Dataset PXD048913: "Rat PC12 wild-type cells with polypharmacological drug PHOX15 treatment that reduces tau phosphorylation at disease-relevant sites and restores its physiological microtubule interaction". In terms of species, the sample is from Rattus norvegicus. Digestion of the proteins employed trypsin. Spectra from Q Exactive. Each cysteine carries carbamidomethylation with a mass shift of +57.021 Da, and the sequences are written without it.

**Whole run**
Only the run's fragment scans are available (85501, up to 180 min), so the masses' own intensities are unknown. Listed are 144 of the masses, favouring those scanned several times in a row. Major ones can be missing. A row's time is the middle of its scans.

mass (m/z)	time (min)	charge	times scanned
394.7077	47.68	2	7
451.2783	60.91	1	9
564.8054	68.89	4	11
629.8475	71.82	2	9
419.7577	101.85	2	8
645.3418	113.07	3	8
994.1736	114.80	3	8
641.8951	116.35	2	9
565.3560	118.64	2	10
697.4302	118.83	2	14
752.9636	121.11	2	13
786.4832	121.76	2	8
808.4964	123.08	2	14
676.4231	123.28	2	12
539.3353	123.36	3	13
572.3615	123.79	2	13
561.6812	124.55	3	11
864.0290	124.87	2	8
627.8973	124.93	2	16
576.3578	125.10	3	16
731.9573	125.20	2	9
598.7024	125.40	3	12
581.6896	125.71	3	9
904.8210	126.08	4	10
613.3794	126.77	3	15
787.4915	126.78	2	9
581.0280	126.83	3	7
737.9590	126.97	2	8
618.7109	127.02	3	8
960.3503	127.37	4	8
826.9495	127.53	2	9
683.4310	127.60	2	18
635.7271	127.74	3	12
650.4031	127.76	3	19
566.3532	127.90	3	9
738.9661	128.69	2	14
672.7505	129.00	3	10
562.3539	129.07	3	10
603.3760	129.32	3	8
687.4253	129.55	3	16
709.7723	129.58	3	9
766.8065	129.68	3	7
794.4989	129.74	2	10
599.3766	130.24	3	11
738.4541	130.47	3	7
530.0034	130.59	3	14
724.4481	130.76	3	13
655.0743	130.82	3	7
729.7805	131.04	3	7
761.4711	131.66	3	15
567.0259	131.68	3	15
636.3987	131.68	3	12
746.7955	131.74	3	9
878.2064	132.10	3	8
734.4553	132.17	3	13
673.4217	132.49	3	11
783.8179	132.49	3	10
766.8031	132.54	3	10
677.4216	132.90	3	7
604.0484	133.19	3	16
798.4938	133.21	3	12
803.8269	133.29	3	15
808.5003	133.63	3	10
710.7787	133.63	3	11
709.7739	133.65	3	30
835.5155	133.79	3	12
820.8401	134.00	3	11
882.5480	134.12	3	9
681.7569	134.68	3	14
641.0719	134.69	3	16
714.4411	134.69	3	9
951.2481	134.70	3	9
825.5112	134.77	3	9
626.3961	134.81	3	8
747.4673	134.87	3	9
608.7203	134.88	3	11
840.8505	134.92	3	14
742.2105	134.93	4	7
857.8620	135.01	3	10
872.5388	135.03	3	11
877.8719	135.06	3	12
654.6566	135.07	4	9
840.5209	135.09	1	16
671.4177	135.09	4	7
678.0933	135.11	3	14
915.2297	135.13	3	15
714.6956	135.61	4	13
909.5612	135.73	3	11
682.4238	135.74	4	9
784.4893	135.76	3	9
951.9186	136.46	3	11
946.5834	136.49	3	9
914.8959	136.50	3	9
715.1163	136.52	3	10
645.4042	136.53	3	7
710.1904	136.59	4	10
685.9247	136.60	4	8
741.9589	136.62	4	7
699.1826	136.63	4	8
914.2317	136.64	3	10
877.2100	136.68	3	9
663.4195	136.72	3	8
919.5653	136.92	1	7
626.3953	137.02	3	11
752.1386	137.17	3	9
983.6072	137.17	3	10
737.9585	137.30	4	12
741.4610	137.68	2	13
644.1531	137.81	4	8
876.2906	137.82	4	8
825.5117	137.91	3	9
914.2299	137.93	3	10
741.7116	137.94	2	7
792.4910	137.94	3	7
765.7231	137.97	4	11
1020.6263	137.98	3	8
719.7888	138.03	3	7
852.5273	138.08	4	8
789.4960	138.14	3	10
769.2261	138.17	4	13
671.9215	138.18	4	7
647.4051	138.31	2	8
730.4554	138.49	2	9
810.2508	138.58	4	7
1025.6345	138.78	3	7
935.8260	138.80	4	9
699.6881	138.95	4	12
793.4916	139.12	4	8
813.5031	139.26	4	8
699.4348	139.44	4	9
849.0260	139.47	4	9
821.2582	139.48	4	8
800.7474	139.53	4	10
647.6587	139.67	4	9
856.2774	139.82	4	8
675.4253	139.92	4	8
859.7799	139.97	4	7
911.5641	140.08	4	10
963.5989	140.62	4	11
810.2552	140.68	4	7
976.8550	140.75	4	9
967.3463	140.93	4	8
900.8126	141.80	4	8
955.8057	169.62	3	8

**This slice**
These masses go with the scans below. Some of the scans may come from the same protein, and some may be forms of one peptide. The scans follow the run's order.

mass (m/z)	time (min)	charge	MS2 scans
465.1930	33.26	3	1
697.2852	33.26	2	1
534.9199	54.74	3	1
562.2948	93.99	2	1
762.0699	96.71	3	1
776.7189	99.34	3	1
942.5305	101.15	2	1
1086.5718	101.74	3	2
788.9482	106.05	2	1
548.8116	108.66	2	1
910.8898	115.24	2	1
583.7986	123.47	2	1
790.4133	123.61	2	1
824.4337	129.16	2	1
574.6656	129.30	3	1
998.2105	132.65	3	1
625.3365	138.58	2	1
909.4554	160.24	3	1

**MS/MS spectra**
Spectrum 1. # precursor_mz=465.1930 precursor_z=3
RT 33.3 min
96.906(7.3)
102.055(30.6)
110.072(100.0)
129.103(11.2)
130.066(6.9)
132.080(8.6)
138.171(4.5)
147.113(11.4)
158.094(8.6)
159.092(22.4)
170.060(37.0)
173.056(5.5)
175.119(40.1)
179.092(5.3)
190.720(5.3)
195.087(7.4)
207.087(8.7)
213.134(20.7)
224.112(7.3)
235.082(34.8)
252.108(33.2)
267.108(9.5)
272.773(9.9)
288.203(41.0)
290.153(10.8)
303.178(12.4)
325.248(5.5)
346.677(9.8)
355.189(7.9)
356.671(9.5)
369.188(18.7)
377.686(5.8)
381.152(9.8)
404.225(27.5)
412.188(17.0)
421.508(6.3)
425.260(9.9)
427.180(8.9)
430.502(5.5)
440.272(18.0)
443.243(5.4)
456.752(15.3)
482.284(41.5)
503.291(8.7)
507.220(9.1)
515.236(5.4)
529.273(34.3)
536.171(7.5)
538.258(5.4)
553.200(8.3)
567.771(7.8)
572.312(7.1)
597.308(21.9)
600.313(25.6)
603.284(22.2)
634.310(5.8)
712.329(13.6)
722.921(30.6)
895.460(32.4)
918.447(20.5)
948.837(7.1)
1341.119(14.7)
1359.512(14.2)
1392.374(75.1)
Leading candidate: NHEGDEDDGHIR, 90%
Assigned peaks:
* 175.12 = y(1)
* 288.20 = y(2)
* 425.26 = y(3)
* 213.13 = y(3)(2+)
* 482.28 = y(4)
* 597.31 = y(5)
* 712.33 = y(6)
* 356.67 = y(6)(2+)
* 507.22 = y(9)(2+)
* 427.18 = y(11)(3+)
* 252.11 = b(2)
* 381.15 = b(3)
* 553.20 = b(5)
* 158.09 = y(1)-17
* 290.15 = y(5)-18(2+)
* 412.19 = y(7)-18(2+)
* 235.08 = b(2)-17
* 536.17 = b(5)-17
* 224.11 = a(2)
* 173.06 = int GD
* 195.09 = int GH
* 267.11 = int HE
* 102.06 = immonium E
* 110.07 = immonium H

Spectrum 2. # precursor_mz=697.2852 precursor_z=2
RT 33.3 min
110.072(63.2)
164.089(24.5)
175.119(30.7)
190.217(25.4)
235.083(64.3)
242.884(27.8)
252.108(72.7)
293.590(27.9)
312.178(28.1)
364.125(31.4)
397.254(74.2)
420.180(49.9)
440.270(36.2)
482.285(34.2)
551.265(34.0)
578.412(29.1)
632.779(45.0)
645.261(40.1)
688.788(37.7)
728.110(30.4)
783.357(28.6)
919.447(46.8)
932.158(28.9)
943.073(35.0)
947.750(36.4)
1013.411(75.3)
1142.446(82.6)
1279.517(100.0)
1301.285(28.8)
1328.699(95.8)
Same neutral mass as scan 1, at another charge and at about the same time. Recurring here: that scan's b(2), y(1) and y(4).
Leading candidate: NHEGDEDDGHIR, 90%
Assigned peaks:
* 175.12 = y(1)
* 482.29 = y(4)
* 1013.41 = y(9)
* 1279.52 = y(11)
* 252.11 = b(2)
* 235.08 = b(2)-17
* 364.13 = b(3)-17
* 688.79 = p-17(2+)
* 110.07 = immonium H

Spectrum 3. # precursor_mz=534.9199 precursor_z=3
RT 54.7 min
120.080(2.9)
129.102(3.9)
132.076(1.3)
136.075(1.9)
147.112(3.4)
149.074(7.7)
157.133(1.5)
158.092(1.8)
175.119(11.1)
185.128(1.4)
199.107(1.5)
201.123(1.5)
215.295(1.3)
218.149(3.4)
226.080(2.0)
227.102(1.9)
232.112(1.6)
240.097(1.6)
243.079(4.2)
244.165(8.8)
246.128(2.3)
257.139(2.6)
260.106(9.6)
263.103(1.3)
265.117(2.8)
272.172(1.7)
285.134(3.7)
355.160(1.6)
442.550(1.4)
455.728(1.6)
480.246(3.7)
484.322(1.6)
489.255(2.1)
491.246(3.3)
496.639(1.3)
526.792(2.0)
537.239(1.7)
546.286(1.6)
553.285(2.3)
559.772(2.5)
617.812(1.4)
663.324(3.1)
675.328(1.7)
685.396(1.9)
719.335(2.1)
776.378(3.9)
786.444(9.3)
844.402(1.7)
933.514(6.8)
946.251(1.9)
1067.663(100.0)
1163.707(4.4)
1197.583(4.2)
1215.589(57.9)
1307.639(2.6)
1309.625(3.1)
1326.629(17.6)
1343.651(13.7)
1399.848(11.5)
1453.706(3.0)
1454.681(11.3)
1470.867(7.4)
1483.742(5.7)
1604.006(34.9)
Leading candidate: MQQPEQALADCRR, 90%
Assigned peaks:
* 175.12 = y(1)
* 491.25 = y(3)
* 246.13 = y(3)(2+)
* 559.77 = y(9)(2+)
* 1215.59 = y(10)
* 1343.65 = y(11)
* 260.11 = b(2)
* 158.09 = y(1)-17
* 844.40 = y(7)-17
* 1197.58 = y(10)-18
* 1326.63 = y(11)-17
* 663.32 = y(11)-18(2+)
* 1453.71 = y(12)-18
* 1454.68 = y(12)-17
* 243.08 = b(2)-17
* 232.11 = a(2)
* 355.16 = int QPE

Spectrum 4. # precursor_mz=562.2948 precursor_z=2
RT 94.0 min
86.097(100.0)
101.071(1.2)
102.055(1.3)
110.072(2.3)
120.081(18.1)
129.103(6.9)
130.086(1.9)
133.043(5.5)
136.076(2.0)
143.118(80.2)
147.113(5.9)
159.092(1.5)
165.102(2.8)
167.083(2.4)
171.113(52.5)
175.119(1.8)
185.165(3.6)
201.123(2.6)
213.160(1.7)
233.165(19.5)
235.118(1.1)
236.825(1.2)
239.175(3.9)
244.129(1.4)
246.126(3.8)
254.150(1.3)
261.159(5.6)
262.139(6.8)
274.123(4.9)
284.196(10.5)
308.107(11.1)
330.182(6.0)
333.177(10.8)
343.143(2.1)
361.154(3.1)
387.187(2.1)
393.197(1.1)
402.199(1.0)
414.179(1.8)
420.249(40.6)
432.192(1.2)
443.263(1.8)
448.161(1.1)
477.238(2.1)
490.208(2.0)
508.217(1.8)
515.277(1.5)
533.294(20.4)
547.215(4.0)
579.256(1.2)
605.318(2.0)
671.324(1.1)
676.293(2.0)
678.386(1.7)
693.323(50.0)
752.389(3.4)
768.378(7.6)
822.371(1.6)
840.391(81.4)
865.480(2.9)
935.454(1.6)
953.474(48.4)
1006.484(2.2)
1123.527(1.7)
Leading candidate: AVIFCLSADK, 99%
Assigned peaks:
* 147.11 = y(1)
* 262.14 = y(2)
* 333.18 = y(3)
* 533.29 = y(5)
* 693.32 = y(6)
* 840.39 = y(7)
* 953.47 = y(8)
* 477.24 = y(8)(2+)
* 171.11 = b(2)
* 284.20 = b(3)
* 129.10 = y(1)-18
* 130.09 = y(1)-17
* 244.13 = y(2)-18
* 402.20 = y(4)-18
* 515.28 = y(5)-18
* 676.29 = y(6)-17
* 822.37 = y(7)-18
* 935.45 = y(8)-18
* 143.12 = a(2)
* 185.17 = int VI-28
* 201.12 = int LS
* 213.16 = int VI
* 233.17 = int IF-28
* 246.13 = int CL-28
* 261.16 = int IF
* 274.12 = int CL
* 308.11 = int FC
* 343.14 = int CLS-18
* 361.15 = int CLS
* 387.19 = int LSAD
* 432.19 = int CLSA
* 86.10 = immonium L/I
* 120.08 = immonium F
* 133.04 = immonium C(cam)

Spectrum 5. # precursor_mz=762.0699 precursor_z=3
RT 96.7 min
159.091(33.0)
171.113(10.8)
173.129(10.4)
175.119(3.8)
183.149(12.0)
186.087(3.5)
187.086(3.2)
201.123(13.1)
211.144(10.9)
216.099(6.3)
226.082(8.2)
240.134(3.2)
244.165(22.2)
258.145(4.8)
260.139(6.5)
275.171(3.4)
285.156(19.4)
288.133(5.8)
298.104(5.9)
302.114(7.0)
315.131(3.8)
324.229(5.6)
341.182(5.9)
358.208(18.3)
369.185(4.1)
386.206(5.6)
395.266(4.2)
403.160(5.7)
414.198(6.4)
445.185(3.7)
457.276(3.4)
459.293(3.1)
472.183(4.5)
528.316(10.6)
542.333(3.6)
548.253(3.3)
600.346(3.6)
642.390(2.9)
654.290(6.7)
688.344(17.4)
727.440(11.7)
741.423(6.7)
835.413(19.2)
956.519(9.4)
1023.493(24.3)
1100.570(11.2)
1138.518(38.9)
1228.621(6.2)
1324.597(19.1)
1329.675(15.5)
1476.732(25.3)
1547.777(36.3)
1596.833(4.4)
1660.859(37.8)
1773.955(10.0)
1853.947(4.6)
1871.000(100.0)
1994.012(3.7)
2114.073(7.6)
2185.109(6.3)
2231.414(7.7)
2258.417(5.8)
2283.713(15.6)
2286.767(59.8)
Leading candidate: VANEPILAFTQGSPERDALQK, 99%
Assigned peaks:
* 275.17 = y(2)
* 459.29 = y(4)
* 956.52 = y(8)
* 1100.57 = y(10)
* 1228.62 = y(11)
* 1329.68 = y(12)
* 1476.73 = y(13)
* 1547.78 = y(14)
* 1660.86 = y(15)
* 1773.96 = y(16)
* 1871.00 = y(17)
* 2114.07 = y(19)
* 2185.11 = y(20)
* 171.11 = b(2)
* 285.16 = b(3)
* 414.20 = b(4)
* 258.15 = y(2)-17
* 386.21 = a(4)
* 315.13 = int ANE
* 324.23 = int PIL
* 395.27 = int PILA
* 542.33 = int PILAF
Apparently also in the isolation window: VTWDSTFCAVNPK, 2+, precursor 762.86. Ions: b(2) 201.12, y(2) 244.17, y(3) 358.21, y(4) 457.28, y(5) 528.32, y(6) 688.34, y(7) 835.41, y(9) 1023.49, y(10) 1138.52, y(11) 1324.60

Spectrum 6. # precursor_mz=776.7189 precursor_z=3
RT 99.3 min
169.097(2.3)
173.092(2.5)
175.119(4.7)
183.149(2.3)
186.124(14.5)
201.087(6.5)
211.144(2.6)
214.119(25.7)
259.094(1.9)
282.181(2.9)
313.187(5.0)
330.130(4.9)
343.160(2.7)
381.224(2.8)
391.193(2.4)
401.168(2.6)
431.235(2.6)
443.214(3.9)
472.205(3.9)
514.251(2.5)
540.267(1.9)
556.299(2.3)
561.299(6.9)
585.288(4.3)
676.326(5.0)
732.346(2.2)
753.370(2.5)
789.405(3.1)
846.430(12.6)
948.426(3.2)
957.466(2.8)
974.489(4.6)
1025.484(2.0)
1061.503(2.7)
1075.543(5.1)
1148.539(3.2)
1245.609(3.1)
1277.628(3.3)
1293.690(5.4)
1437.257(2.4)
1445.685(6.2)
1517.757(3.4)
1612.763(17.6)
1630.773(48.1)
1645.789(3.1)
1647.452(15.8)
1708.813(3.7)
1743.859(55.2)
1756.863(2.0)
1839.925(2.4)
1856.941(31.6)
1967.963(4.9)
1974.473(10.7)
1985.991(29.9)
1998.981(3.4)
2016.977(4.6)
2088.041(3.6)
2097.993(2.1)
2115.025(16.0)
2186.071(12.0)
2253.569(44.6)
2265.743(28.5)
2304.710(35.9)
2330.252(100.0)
Leading candidate: AAAEELLQGEASAERLEEAANR, 90%
Assigned peaks:
* 175.12 = y(1)
* 431.24 = y(4)
* 1245.61 = y(11)
* 1445.69 = y(13)
* 1630.77 = y(15)
* 1743.86 = y(16)
* 1856.94 = y(17)
* 1985.99 = y(18)
* 2115.03 = y(19)
* 2186.07 = y(20)
* 214.12 = b(3)
* 343.16 = b(4)
* 472.21 = b(5)
* 585.29 = b(6)
* 1612.76 = y(15)-18
* 1839.93 = y(17)-17
* 1967.96 = y(18)-18
* 2097.99 = y(19)-17
* 186.12 = a(3)
* 173.09 = int AE-28
* 201.09 = int AE
* 259.09 = int EE
* 330.13 = int AEE
* 401.17 = int AAEE
* 443.21 = int AEEL

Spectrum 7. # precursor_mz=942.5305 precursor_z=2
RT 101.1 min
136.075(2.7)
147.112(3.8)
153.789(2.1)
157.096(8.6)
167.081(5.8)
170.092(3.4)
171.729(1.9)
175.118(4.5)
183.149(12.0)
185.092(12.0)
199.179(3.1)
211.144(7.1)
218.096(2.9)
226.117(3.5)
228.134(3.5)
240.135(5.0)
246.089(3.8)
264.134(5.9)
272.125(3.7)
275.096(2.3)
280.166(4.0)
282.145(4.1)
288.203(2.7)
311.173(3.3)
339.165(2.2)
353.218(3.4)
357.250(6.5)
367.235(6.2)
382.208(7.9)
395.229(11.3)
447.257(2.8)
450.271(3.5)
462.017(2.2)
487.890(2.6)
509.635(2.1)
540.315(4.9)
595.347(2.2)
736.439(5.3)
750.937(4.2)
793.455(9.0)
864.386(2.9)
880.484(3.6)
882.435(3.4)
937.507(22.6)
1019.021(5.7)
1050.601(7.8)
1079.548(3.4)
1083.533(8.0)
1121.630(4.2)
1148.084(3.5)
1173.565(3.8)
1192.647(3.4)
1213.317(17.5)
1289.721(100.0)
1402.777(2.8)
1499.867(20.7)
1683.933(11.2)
Leading candidate: LSPSPLPAALGSGPGPQPLK, 99%
Assigned peaks:
* 147.11 = y(1)
* 357.25 = y(3)
* 736.44 = y(7)
* 793.46 = y(8)
* 880.48 = y(9)
* 937.51 = y(10)
* 1050.60 = y(11)
* 1121.63 = y(12)
* 1192.65 = y(13)
* 1289.72 = y(14)
* 1499.87 = y(16)
* 1683.93 = y(18)
* 595.35 = b(6)
* 280.17 = b(3)-18
* 157.10 = int SP-28
* 167.08 = int SP-18
* 183.15 = int PL-28
* 185.09 = int SP
* 211.14 = int PL
* 226.12 = int PQ
* 240.14 = int PAA
* 264.13 = int PSP-18
* 272.13 = int SPS
* 282.15 = int PSP
* 353.22 = int LPAA
* 395.23 = int PSPL
* 450.27 = int PLPAA

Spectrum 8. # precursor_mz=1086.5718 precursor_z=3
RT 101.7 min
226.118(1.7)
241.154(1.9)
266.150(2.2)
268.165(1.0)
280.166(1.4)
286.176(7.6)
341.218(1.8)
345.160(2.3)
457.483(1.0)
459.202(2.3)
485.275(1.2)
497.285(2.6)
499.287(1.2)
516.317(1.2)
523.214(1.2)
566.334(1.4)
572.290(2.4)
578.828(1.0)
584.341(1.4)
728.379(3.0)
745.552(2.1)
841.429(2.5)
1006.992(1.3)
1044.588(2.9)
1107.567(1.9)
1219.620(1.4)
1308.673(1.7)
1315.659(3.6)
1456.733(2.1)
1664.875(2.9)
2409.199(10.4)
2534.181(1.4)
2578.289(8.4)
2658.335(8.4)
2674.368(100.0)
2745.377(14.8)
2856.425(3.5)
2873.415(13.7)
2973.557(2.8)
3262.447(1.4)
Leading candidate: TALVQAPPAPVTVTETPEPAMPSGVYRPPGAR, 90%
Assigned peaks:
* 497.29 = y(5)
* 728.38 = y(14)(2+)
* 841.43 = y(16)(2+)
* 1006.99 = y(19)(2+)
* 2409.20 = y(23)
* 2674.37 = y(26)
* 2745.38 = y(27)
* 2873.42 = y(28)
* 286.18 = b(3)
* 584.34 = b(6)
* 2856.43 = y(28)-17
* 268.17 = b(3)-18
* 566.33 = b(6)-18
* 226.12 = int PGA
* 266.15 = int APP
* 341.22 = int LVQ

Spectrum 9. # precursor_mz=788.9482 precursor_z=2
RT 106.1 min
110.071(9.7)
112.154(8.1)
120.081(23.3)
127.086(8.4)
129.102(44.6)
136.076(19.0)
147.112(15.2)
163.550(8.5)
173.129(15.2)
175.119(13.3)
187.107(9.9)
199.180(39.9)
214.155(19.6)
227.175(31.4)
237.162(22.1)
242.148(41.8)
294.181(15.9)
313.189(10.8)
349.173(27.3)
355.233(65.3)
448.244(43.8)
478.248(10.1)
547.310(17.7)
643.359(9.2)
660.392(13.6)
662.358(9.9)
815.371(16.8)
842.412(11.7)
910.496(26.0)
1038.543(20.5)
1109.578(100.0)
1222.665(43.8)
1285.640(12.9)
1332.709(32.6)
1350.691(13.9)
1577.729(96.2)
Leading candidate: ILQIAQSYLVVSDK, 99%
Assigned peaks:
* 147.11 = y(1)
* 349.17 = y(3)
* 448.24 = y(4)
* 547.31 = y(5)
* 660.39 = y(6)
* 910.50 = y(8)
* 1038.54 = y(9)
* 1109.58 = y(10)
* 1222.67 = y(11)
* 227.18 = b(2)
* 355.23 = b(3)
* 129.10 = y(1)-18
* 643.36 = y(6)-17
* 1332.71 = y(12)-18
* 199.18 = a(2)
* 187.11 = int VS
* 214.16 = int LQ-28
* 242.15 = int LQ
* 313.19 = int QIA
* 136.08 = immonium Y

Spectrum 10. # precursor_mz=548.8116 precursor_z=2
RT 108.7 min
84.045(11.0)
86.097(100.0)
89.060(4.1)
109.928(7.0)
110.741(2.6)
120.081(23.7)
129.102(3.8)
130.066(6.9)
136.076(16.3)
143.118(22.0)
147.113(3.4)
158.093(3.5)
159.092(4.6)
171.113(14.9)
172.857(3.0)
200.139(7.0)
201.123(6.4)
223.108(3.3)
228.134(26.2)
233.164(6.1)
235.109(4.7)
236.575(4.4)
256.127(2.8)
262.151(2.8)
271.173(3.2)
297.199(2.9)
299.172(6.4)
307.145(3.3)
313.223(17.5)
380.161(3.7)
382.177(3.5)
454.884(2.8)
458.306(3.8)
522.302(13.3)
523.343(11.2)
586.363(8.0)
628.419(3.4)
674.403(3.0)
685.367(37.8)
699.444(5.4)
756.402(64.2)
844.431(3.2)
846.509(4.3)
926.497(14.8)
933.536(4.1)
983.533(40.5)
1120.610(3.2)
Leading candidate: LGGIAYFLSR, 99%
Assigned peaks:
* 262.15 = y(2)
* 522.30 = y(4)
* 685.37 = y(5)
* 756.40 = y(6)
* 983.53 = y(9)
* 171.11 = b(2)
* 228.13 = b(3)
* 158.09 = y(1)-17
* 143.12 = a(2)
* 200.14 = a(3)
* 201.12 = int LS
* 235.11 = int AY
* 299.17 = int GGIA
* 382.18 = int AYF
* 86.10 = immonium L/I
* 120.08 = immonium F
* 136.08 = immonium Y

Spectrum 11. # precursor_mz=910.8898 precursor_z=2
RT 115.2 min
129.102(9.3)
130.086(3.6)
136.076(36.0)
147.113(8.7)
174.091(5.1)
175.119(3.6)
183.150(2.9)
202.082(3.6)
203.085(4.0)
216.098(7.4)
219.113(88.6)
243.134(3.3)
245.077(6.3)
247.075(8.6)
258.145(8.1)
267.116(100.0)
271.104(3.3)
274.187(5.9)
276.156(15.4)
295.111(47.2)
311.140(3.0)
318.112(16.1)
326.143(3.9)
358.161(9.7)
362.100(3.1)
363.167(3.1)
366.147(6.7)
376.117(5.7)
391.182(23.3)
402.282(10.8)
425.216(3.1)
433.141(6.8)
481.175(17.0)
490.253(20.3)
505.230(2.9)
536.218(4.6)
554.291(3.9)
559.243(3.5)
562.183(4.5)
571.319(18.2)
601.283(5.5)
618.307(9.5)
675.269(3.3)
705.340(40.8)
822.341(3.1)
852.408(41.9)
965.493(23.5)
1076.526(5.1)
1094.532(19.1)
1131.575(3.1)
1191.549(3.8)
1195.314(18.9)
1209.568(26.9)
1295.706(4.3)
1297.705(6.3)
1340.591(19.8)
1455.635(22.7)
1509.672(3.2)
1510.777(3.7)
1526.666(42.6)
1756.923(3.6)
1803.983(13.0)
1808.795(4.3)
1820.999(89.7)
Leading candidate: YMADMN(deam)ELFSQVDEK, 99%
Assigned peaks:
* 147.11 = y(1)
* 276.16 = y(2)
* 391.18 = y(3)
* 490.25 = y(4)
* 618.31 = y(5)
* 705.34 = y(6)
* 852.41 = y(7)
* 965.49 = y(8)
* 1094.53 = y(9)
* 1209.57 = y(10)
* 1340.59 = y(11)
* 1455.64 = y(12)
* 1526.67 = y(13)
* 295.11 = b(2)
* 366.15 = b(3)
* 481.18 = b(4)
* 129.10 = y(1)-18
* 130.09 = y(1)-17
* 258.15 = y(2)-18
* 601.28 = y(5)-17
* 1076.53 = y(9)-18
* 1191.55 = y(10)-18
* 267.12 = a(2)
* 203.09 = int MA
* 216.10 = int SQ
* 243.13 = int EL
* 245.08 = int N(deam)E
* 247.08 = int DM
* 318.11 = int MAD
* 358.16 = int N(deam)EL
* 362.10 = int DMN(deam)
* 363.17 = int FSQ
* 376.12 = int MN(deam)E
* 433.14 = int ADMN(deam)
* 505.23 = int N(deam)ELF
* 136.08 = immonium Y

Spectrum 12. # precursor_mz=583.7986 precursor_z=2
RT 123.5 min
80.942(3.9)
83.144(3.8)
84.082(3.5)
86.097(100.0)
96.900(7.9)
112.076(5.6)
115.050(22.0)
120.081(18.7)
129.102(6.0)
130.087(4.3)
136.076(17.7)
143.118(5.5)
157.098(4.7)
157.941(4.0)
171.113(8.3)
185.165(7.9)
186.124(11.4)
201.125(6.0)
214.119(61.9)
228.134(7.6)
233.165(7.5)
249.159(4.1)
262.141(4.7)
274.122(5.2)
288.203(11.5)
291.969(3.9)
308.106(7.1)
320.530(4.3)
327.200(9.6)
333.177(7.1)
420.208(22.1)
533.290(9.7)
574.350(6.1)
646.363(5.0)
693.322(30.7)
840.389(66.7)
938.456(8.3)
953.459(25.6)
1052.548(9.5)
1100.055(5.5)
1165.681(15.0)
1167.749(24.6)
Relative to scan 4, this peptide measures about 43.01 Da heavier. The peaks in common include scan 4's y(2), y(3), y(5), y(6), y(7) and y(8). Moved by the same mass: scan 4's b(2) to 214.12, b(3) to 327.20.
Leading candidate: (carb)-AVIFCLSADK, 85%
Assigned peaks:
* 262.14 = y(2)
* 333.18 = y(3)
* 420.21 = y(4)
* 533.29 = y(5)
* 693.32 = y(6)
* 840.39 = y(7)
* 953.46 = y(8)
* 1052.55 = y(9)
* 115.05 = b(1)
* 214.12 = b(2)
* 327.20 = b(3)
* 129.10 = y(1)-18
* 130.09 = y(1)-17
* 186.12 = a(2)
* 201.13 = int LS
* 274.12 = int CL
* 308.11 = int FC
* 84.08 = immonium K-17
* 86.10 = immonium L/I
* 120.08 = immonium F

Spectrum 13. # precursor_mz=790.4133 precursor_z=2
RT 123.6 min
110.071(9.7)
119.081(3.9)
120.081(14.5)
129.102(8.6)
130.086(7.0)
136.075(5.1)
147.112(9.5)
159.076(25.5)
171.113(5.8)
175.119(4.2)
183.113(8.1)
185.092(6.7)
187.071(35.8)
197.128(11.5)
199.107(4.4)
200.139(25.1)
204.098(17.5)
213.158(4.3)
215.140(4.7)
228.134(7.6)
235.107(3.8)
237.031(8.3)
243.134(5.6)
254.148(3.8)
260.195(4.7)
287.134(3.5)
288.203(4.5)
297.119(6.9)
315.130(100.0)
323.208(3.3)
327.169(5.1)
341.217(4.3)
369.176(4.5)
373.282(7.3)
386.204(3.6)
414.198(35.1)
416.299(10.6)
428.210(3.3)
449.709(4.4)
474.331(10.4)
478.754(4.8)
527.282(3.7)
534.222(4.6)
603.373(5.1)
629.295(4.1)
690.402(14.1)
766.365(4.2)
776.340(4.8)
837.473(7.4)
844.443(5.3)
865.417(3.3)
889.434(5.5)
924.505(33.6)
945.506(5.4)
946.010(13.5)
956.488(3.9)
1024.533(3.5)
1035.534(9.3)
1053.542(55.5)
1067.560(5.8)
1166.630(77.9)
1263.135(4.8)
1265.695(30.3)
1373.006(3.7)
Leading candidate: DAQVLESFSETLLK, 99%
Assigned peaks:
* 147.11 = y(1)
* 260.20 = y(2)
* 373.28 = y(3)
* 474.33 = y(4)
* 603.37 = y(5)
* 690.40 = y(6)
* 837.47 = y(7)
* 924.51 = y(8)
* 1053.54 = y(9)
* 1166.63 = y(10)
* 1265.70 = y(11)
* 187.07 = b(2)
* 315.13 = b(3)
* 414.20 = b(4)
* 527.28 = b(5)
* 129.10 = y(1)-18
* 130.09 = y(1)-17
* 1035.53 = y(9)-18
* 297.12 = b(3)-18
* 159.08 = a(2)
* 287.13 = a(3)
* 386.20 = a(4)
* 197.13 = int TL-18
* 200.14 = int QV-28
* 213.16 = int VL
* 215.14 = int TL
* 228.13 = int QV
* 235.11 = int SF
* 243.13 = int LE
* 341.22 = int QVL
* 120.08 = immonium F

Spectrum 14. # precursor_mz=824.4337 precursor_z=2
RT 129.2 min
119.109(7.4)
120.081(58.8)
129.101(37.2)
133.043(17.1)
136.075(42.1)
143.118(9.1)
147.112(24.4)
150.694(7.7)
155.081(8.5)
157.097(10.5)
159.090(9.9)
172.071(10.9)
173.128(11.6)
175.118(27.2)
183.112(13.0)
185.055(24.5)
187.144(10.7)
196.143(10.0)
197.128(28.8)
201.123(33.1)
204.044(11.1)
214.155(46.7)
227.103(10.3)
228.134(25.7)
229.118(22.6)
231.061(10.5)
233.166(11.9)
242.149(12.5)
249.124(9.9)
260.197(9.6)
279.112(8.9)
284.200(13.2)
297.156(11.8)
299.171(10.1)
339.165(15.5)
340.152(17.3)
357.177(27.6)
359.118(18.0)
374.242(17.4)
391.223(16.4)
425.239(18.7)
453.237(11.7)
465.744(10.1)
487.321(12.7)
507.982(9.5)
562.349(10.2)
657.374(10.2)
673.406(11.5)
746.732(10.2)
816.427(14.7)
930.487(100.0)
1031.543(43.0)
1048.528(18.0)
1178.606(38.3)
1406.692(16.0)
Leading candidate: QLDLFTPCWLNLK, 99%
Assigned peaks:
* 147.11 = y(1)
* 260.20 = y(2)
* 374.24 = y(3)
* 487.32 = y(4)
* 673.41 = y(5)
* 930.49 = y(7)
* 465.74 = y(7)(2+)
* 1031.54 = y(8)
* 1178.61 = y(9)
* 1406.69 = y(11)
* 242.15 = b(2)
* 357.18 = b(3)
* 129.10 = y(1)-18
* 339.17 = b(3)-18
* 340.15 = b(3)-17
* 453.24 = b(4)-17
* 214.16 = a(2)
* 201.12 = int LD-28
* 228.13 = int LN
* 229.12 = int LD
* 249.12 = int FT
* 120.08 = immonium F
* 133.04 = immonium C(cam)
* 159.09 = immonium W

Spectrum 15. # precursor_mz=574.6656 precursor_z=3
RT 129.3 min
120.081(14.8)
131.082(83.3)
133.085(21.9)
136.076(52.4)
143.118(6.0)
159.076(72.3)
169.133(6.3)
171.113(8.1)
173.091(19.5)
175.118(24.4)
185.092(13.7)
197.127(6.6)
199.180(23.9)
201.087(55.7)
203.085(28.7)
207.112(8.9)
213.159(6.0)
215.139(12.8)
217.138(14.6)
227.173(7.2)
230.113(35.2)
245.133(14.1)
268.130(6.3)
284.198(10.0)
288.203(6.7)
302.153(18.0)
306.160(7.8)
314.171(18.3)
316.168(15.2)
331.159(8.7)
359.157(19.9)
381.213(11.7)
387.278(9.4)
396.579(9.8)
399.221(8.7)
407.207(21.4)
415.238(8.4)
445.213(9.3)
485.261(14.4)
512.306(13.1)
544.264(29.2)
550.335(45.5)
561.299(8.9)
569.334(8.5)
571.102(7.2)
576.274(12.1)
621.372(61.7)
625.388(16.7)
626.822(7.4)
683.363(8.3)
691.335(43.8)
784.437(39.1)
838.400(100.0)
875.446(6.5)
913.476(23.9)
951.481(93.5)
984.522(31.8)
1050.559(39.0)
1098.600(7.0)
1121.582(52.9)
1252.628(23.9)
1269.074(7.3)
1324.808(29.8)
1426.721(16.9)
Leading candidate: IISPTLLAEYAYVLR, 99%
Assigned peaks:
* 175.12 = y(1)
* 288.20 = y(2)
* 387.28 = y(3)
* 550.34 = y(4)
* 621.37 = y(5)
* 784.44 = y(6)
* 913.48 = y(7)
* 984.52 = y(8)
* 227.17 = b(2)
* 512.31 = b(5)
* 625.39 = b(6)
* 199.18 = a(2)
* 314.17 = int LAE
* 399.22 = int ISPT
* 136.08 = immonium Y

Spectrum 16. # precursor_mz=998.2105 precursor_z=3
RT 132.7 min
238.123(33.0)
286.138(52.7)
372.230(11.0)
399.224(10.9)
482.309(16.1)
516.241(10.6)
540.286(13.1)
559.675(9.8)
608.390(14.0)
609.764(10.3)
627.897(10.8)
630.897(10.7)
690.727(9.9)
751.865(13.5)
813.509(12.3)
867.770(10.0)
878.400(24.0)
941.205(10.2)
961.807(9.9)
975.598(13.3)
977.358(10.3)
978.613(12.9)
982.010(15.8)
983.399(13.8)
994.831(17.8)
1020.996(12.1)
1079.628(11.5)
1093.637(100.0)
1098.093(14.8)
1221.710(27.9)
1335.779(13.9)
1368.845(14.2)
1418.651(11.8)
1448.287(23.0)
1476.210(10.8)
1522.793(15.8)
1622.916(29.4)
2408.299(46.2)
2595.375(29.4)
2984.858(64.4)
Leading candidate: LGDLWTLDIETLTWNKPSLSGVAPLPR, 90%
Assigned peaks:
* 482.31 = y(4)
* 1093.64 = y(11)
* 1221.71 = y(12)
* 1335.78 = y(13)
* 1622.92 = y(15)
* 2408.30 = y(22)
* 286.14 = b(3)
* 399.22 = b(4)

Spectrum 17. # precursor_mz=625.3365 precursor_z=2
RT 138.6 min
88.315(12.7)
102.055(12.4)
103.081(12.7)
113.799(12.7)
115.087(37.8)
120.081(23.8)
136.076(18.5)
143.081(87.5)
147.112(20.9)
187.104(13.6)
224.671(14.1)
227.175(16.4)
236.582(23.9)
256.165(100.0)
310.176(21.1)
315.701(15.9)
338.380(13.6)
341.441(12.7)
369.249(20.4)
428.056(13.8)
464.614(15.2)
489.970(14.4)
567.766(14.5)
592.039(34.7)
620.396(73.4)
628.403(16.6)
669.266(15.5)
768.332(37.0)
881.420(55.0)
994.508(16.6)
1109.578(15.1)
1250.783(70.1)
Leading candidate: (carb)-VLLLVDDEYK, 85%
Assigned peaks:
* 147.11 = y(1)
* 310.18 = y(2)
* 669.27 = y(5)
* 768.33 = y(6)
* 881.42 = y(7)
* 994.51 = y(8)
* 143.08 = b(1)
* 256.17 = b(2)
* 369.25 = b(3)
* 115.09 = a(1)
* 227.18 = int LL
* 102.06 = immonium E
* 136.08 = immonium Y

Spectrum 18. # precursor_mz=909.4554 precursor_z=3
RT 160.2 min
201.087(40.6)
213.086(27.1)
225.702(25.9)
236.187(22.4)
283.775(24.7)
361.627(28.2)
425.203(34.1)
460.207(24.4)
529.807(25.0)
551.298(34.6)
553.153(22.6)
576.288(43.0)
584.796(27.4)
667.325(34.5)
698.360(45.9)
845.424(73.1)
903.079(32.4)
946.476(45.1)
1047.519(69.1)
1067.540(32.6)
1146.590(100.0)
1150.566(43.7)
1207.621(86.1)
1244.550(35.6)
Leading candidate: (ac)-AAEPPTELESAIETVVTTFFTFAGR, 90%
Assigned peaks:
* 551.30 = y(5)
* 698.36 = y(6)
* 845.42 = y(7)
* 946.48 = y(8)
* 1047.52 = y(9)
* 1146.59 = y(10)
* 425.20 = int EPPT
* 667.33 = int PPTELE

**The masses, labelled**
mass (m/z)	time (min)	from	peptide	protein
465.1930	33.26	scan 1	NHEGDEDDGHIR	Stub1
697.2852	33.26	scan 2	NHEGDEDDGHIR	Stub1
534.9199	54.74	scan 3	MQQPEQALADCRR	Stub1
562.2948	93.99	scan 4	AVIFCLSADK	Dstn
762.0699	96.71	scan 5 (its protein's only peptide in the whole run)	VANEPILAFTQGSPERDALQK	Aldh4a1 (rests on one peptide)
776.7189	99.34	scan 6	AAAEELLQGEASAERLEEAANR	Tbcc
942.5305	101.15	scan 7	LSPSPLPAALGSGPGPQPLK	Phox2a
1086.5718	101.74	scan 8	TALVQAPPAPVTVTETPEPAMPSGVYRPPGAR	Cdv3
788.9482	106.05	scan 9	ILQIAQSYLVVSDK	Tbcd
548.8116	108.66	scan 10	LGGIAYFLSR	Dhx36
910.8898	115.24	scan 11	YMADMN(deam)ELFSQVDEK	Stub1
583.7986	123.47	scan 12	(carb)-AVIFCLSADK	Dstn
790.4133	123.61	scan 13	DAQVLESFSETLLK	Tbcd
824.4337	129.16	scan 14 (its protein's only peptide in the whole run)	QLDLFTPCWLNLK	Txndc16 (rests on one peptide)
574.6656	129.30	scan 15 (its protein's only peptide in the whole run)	IISPTLLAEYAYVLR	Mettl1 (rests on one peptide)
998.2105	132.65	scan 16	LGDLWTLDIETLTWNKPSLSGVAPLPR	Hcfc1
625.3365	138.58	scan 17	(carb)-VLLLVDDEYK	Emc1
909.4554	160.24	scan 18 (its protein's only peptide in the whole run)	(ac)-AAEPPTELESAIETVVTTFFTFAGR	S100a13 (rests on one peptide)

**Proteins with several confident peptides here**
- Scans 1, 2, 3 and 11: 3 peptides of E3 ubiquitin-protein ligase CHIP (Stub1, A6HD62). These scans cover residues 74-86, 184-195 and 208-222 of its 304 residues.
- Scans 9 and 13: 2 peptides of Tubulin-specific chaperone D (Tbcd, A0A8I5ZJB6). These scans cover residues 189-202 and 1017-1030 of its 1208 residues.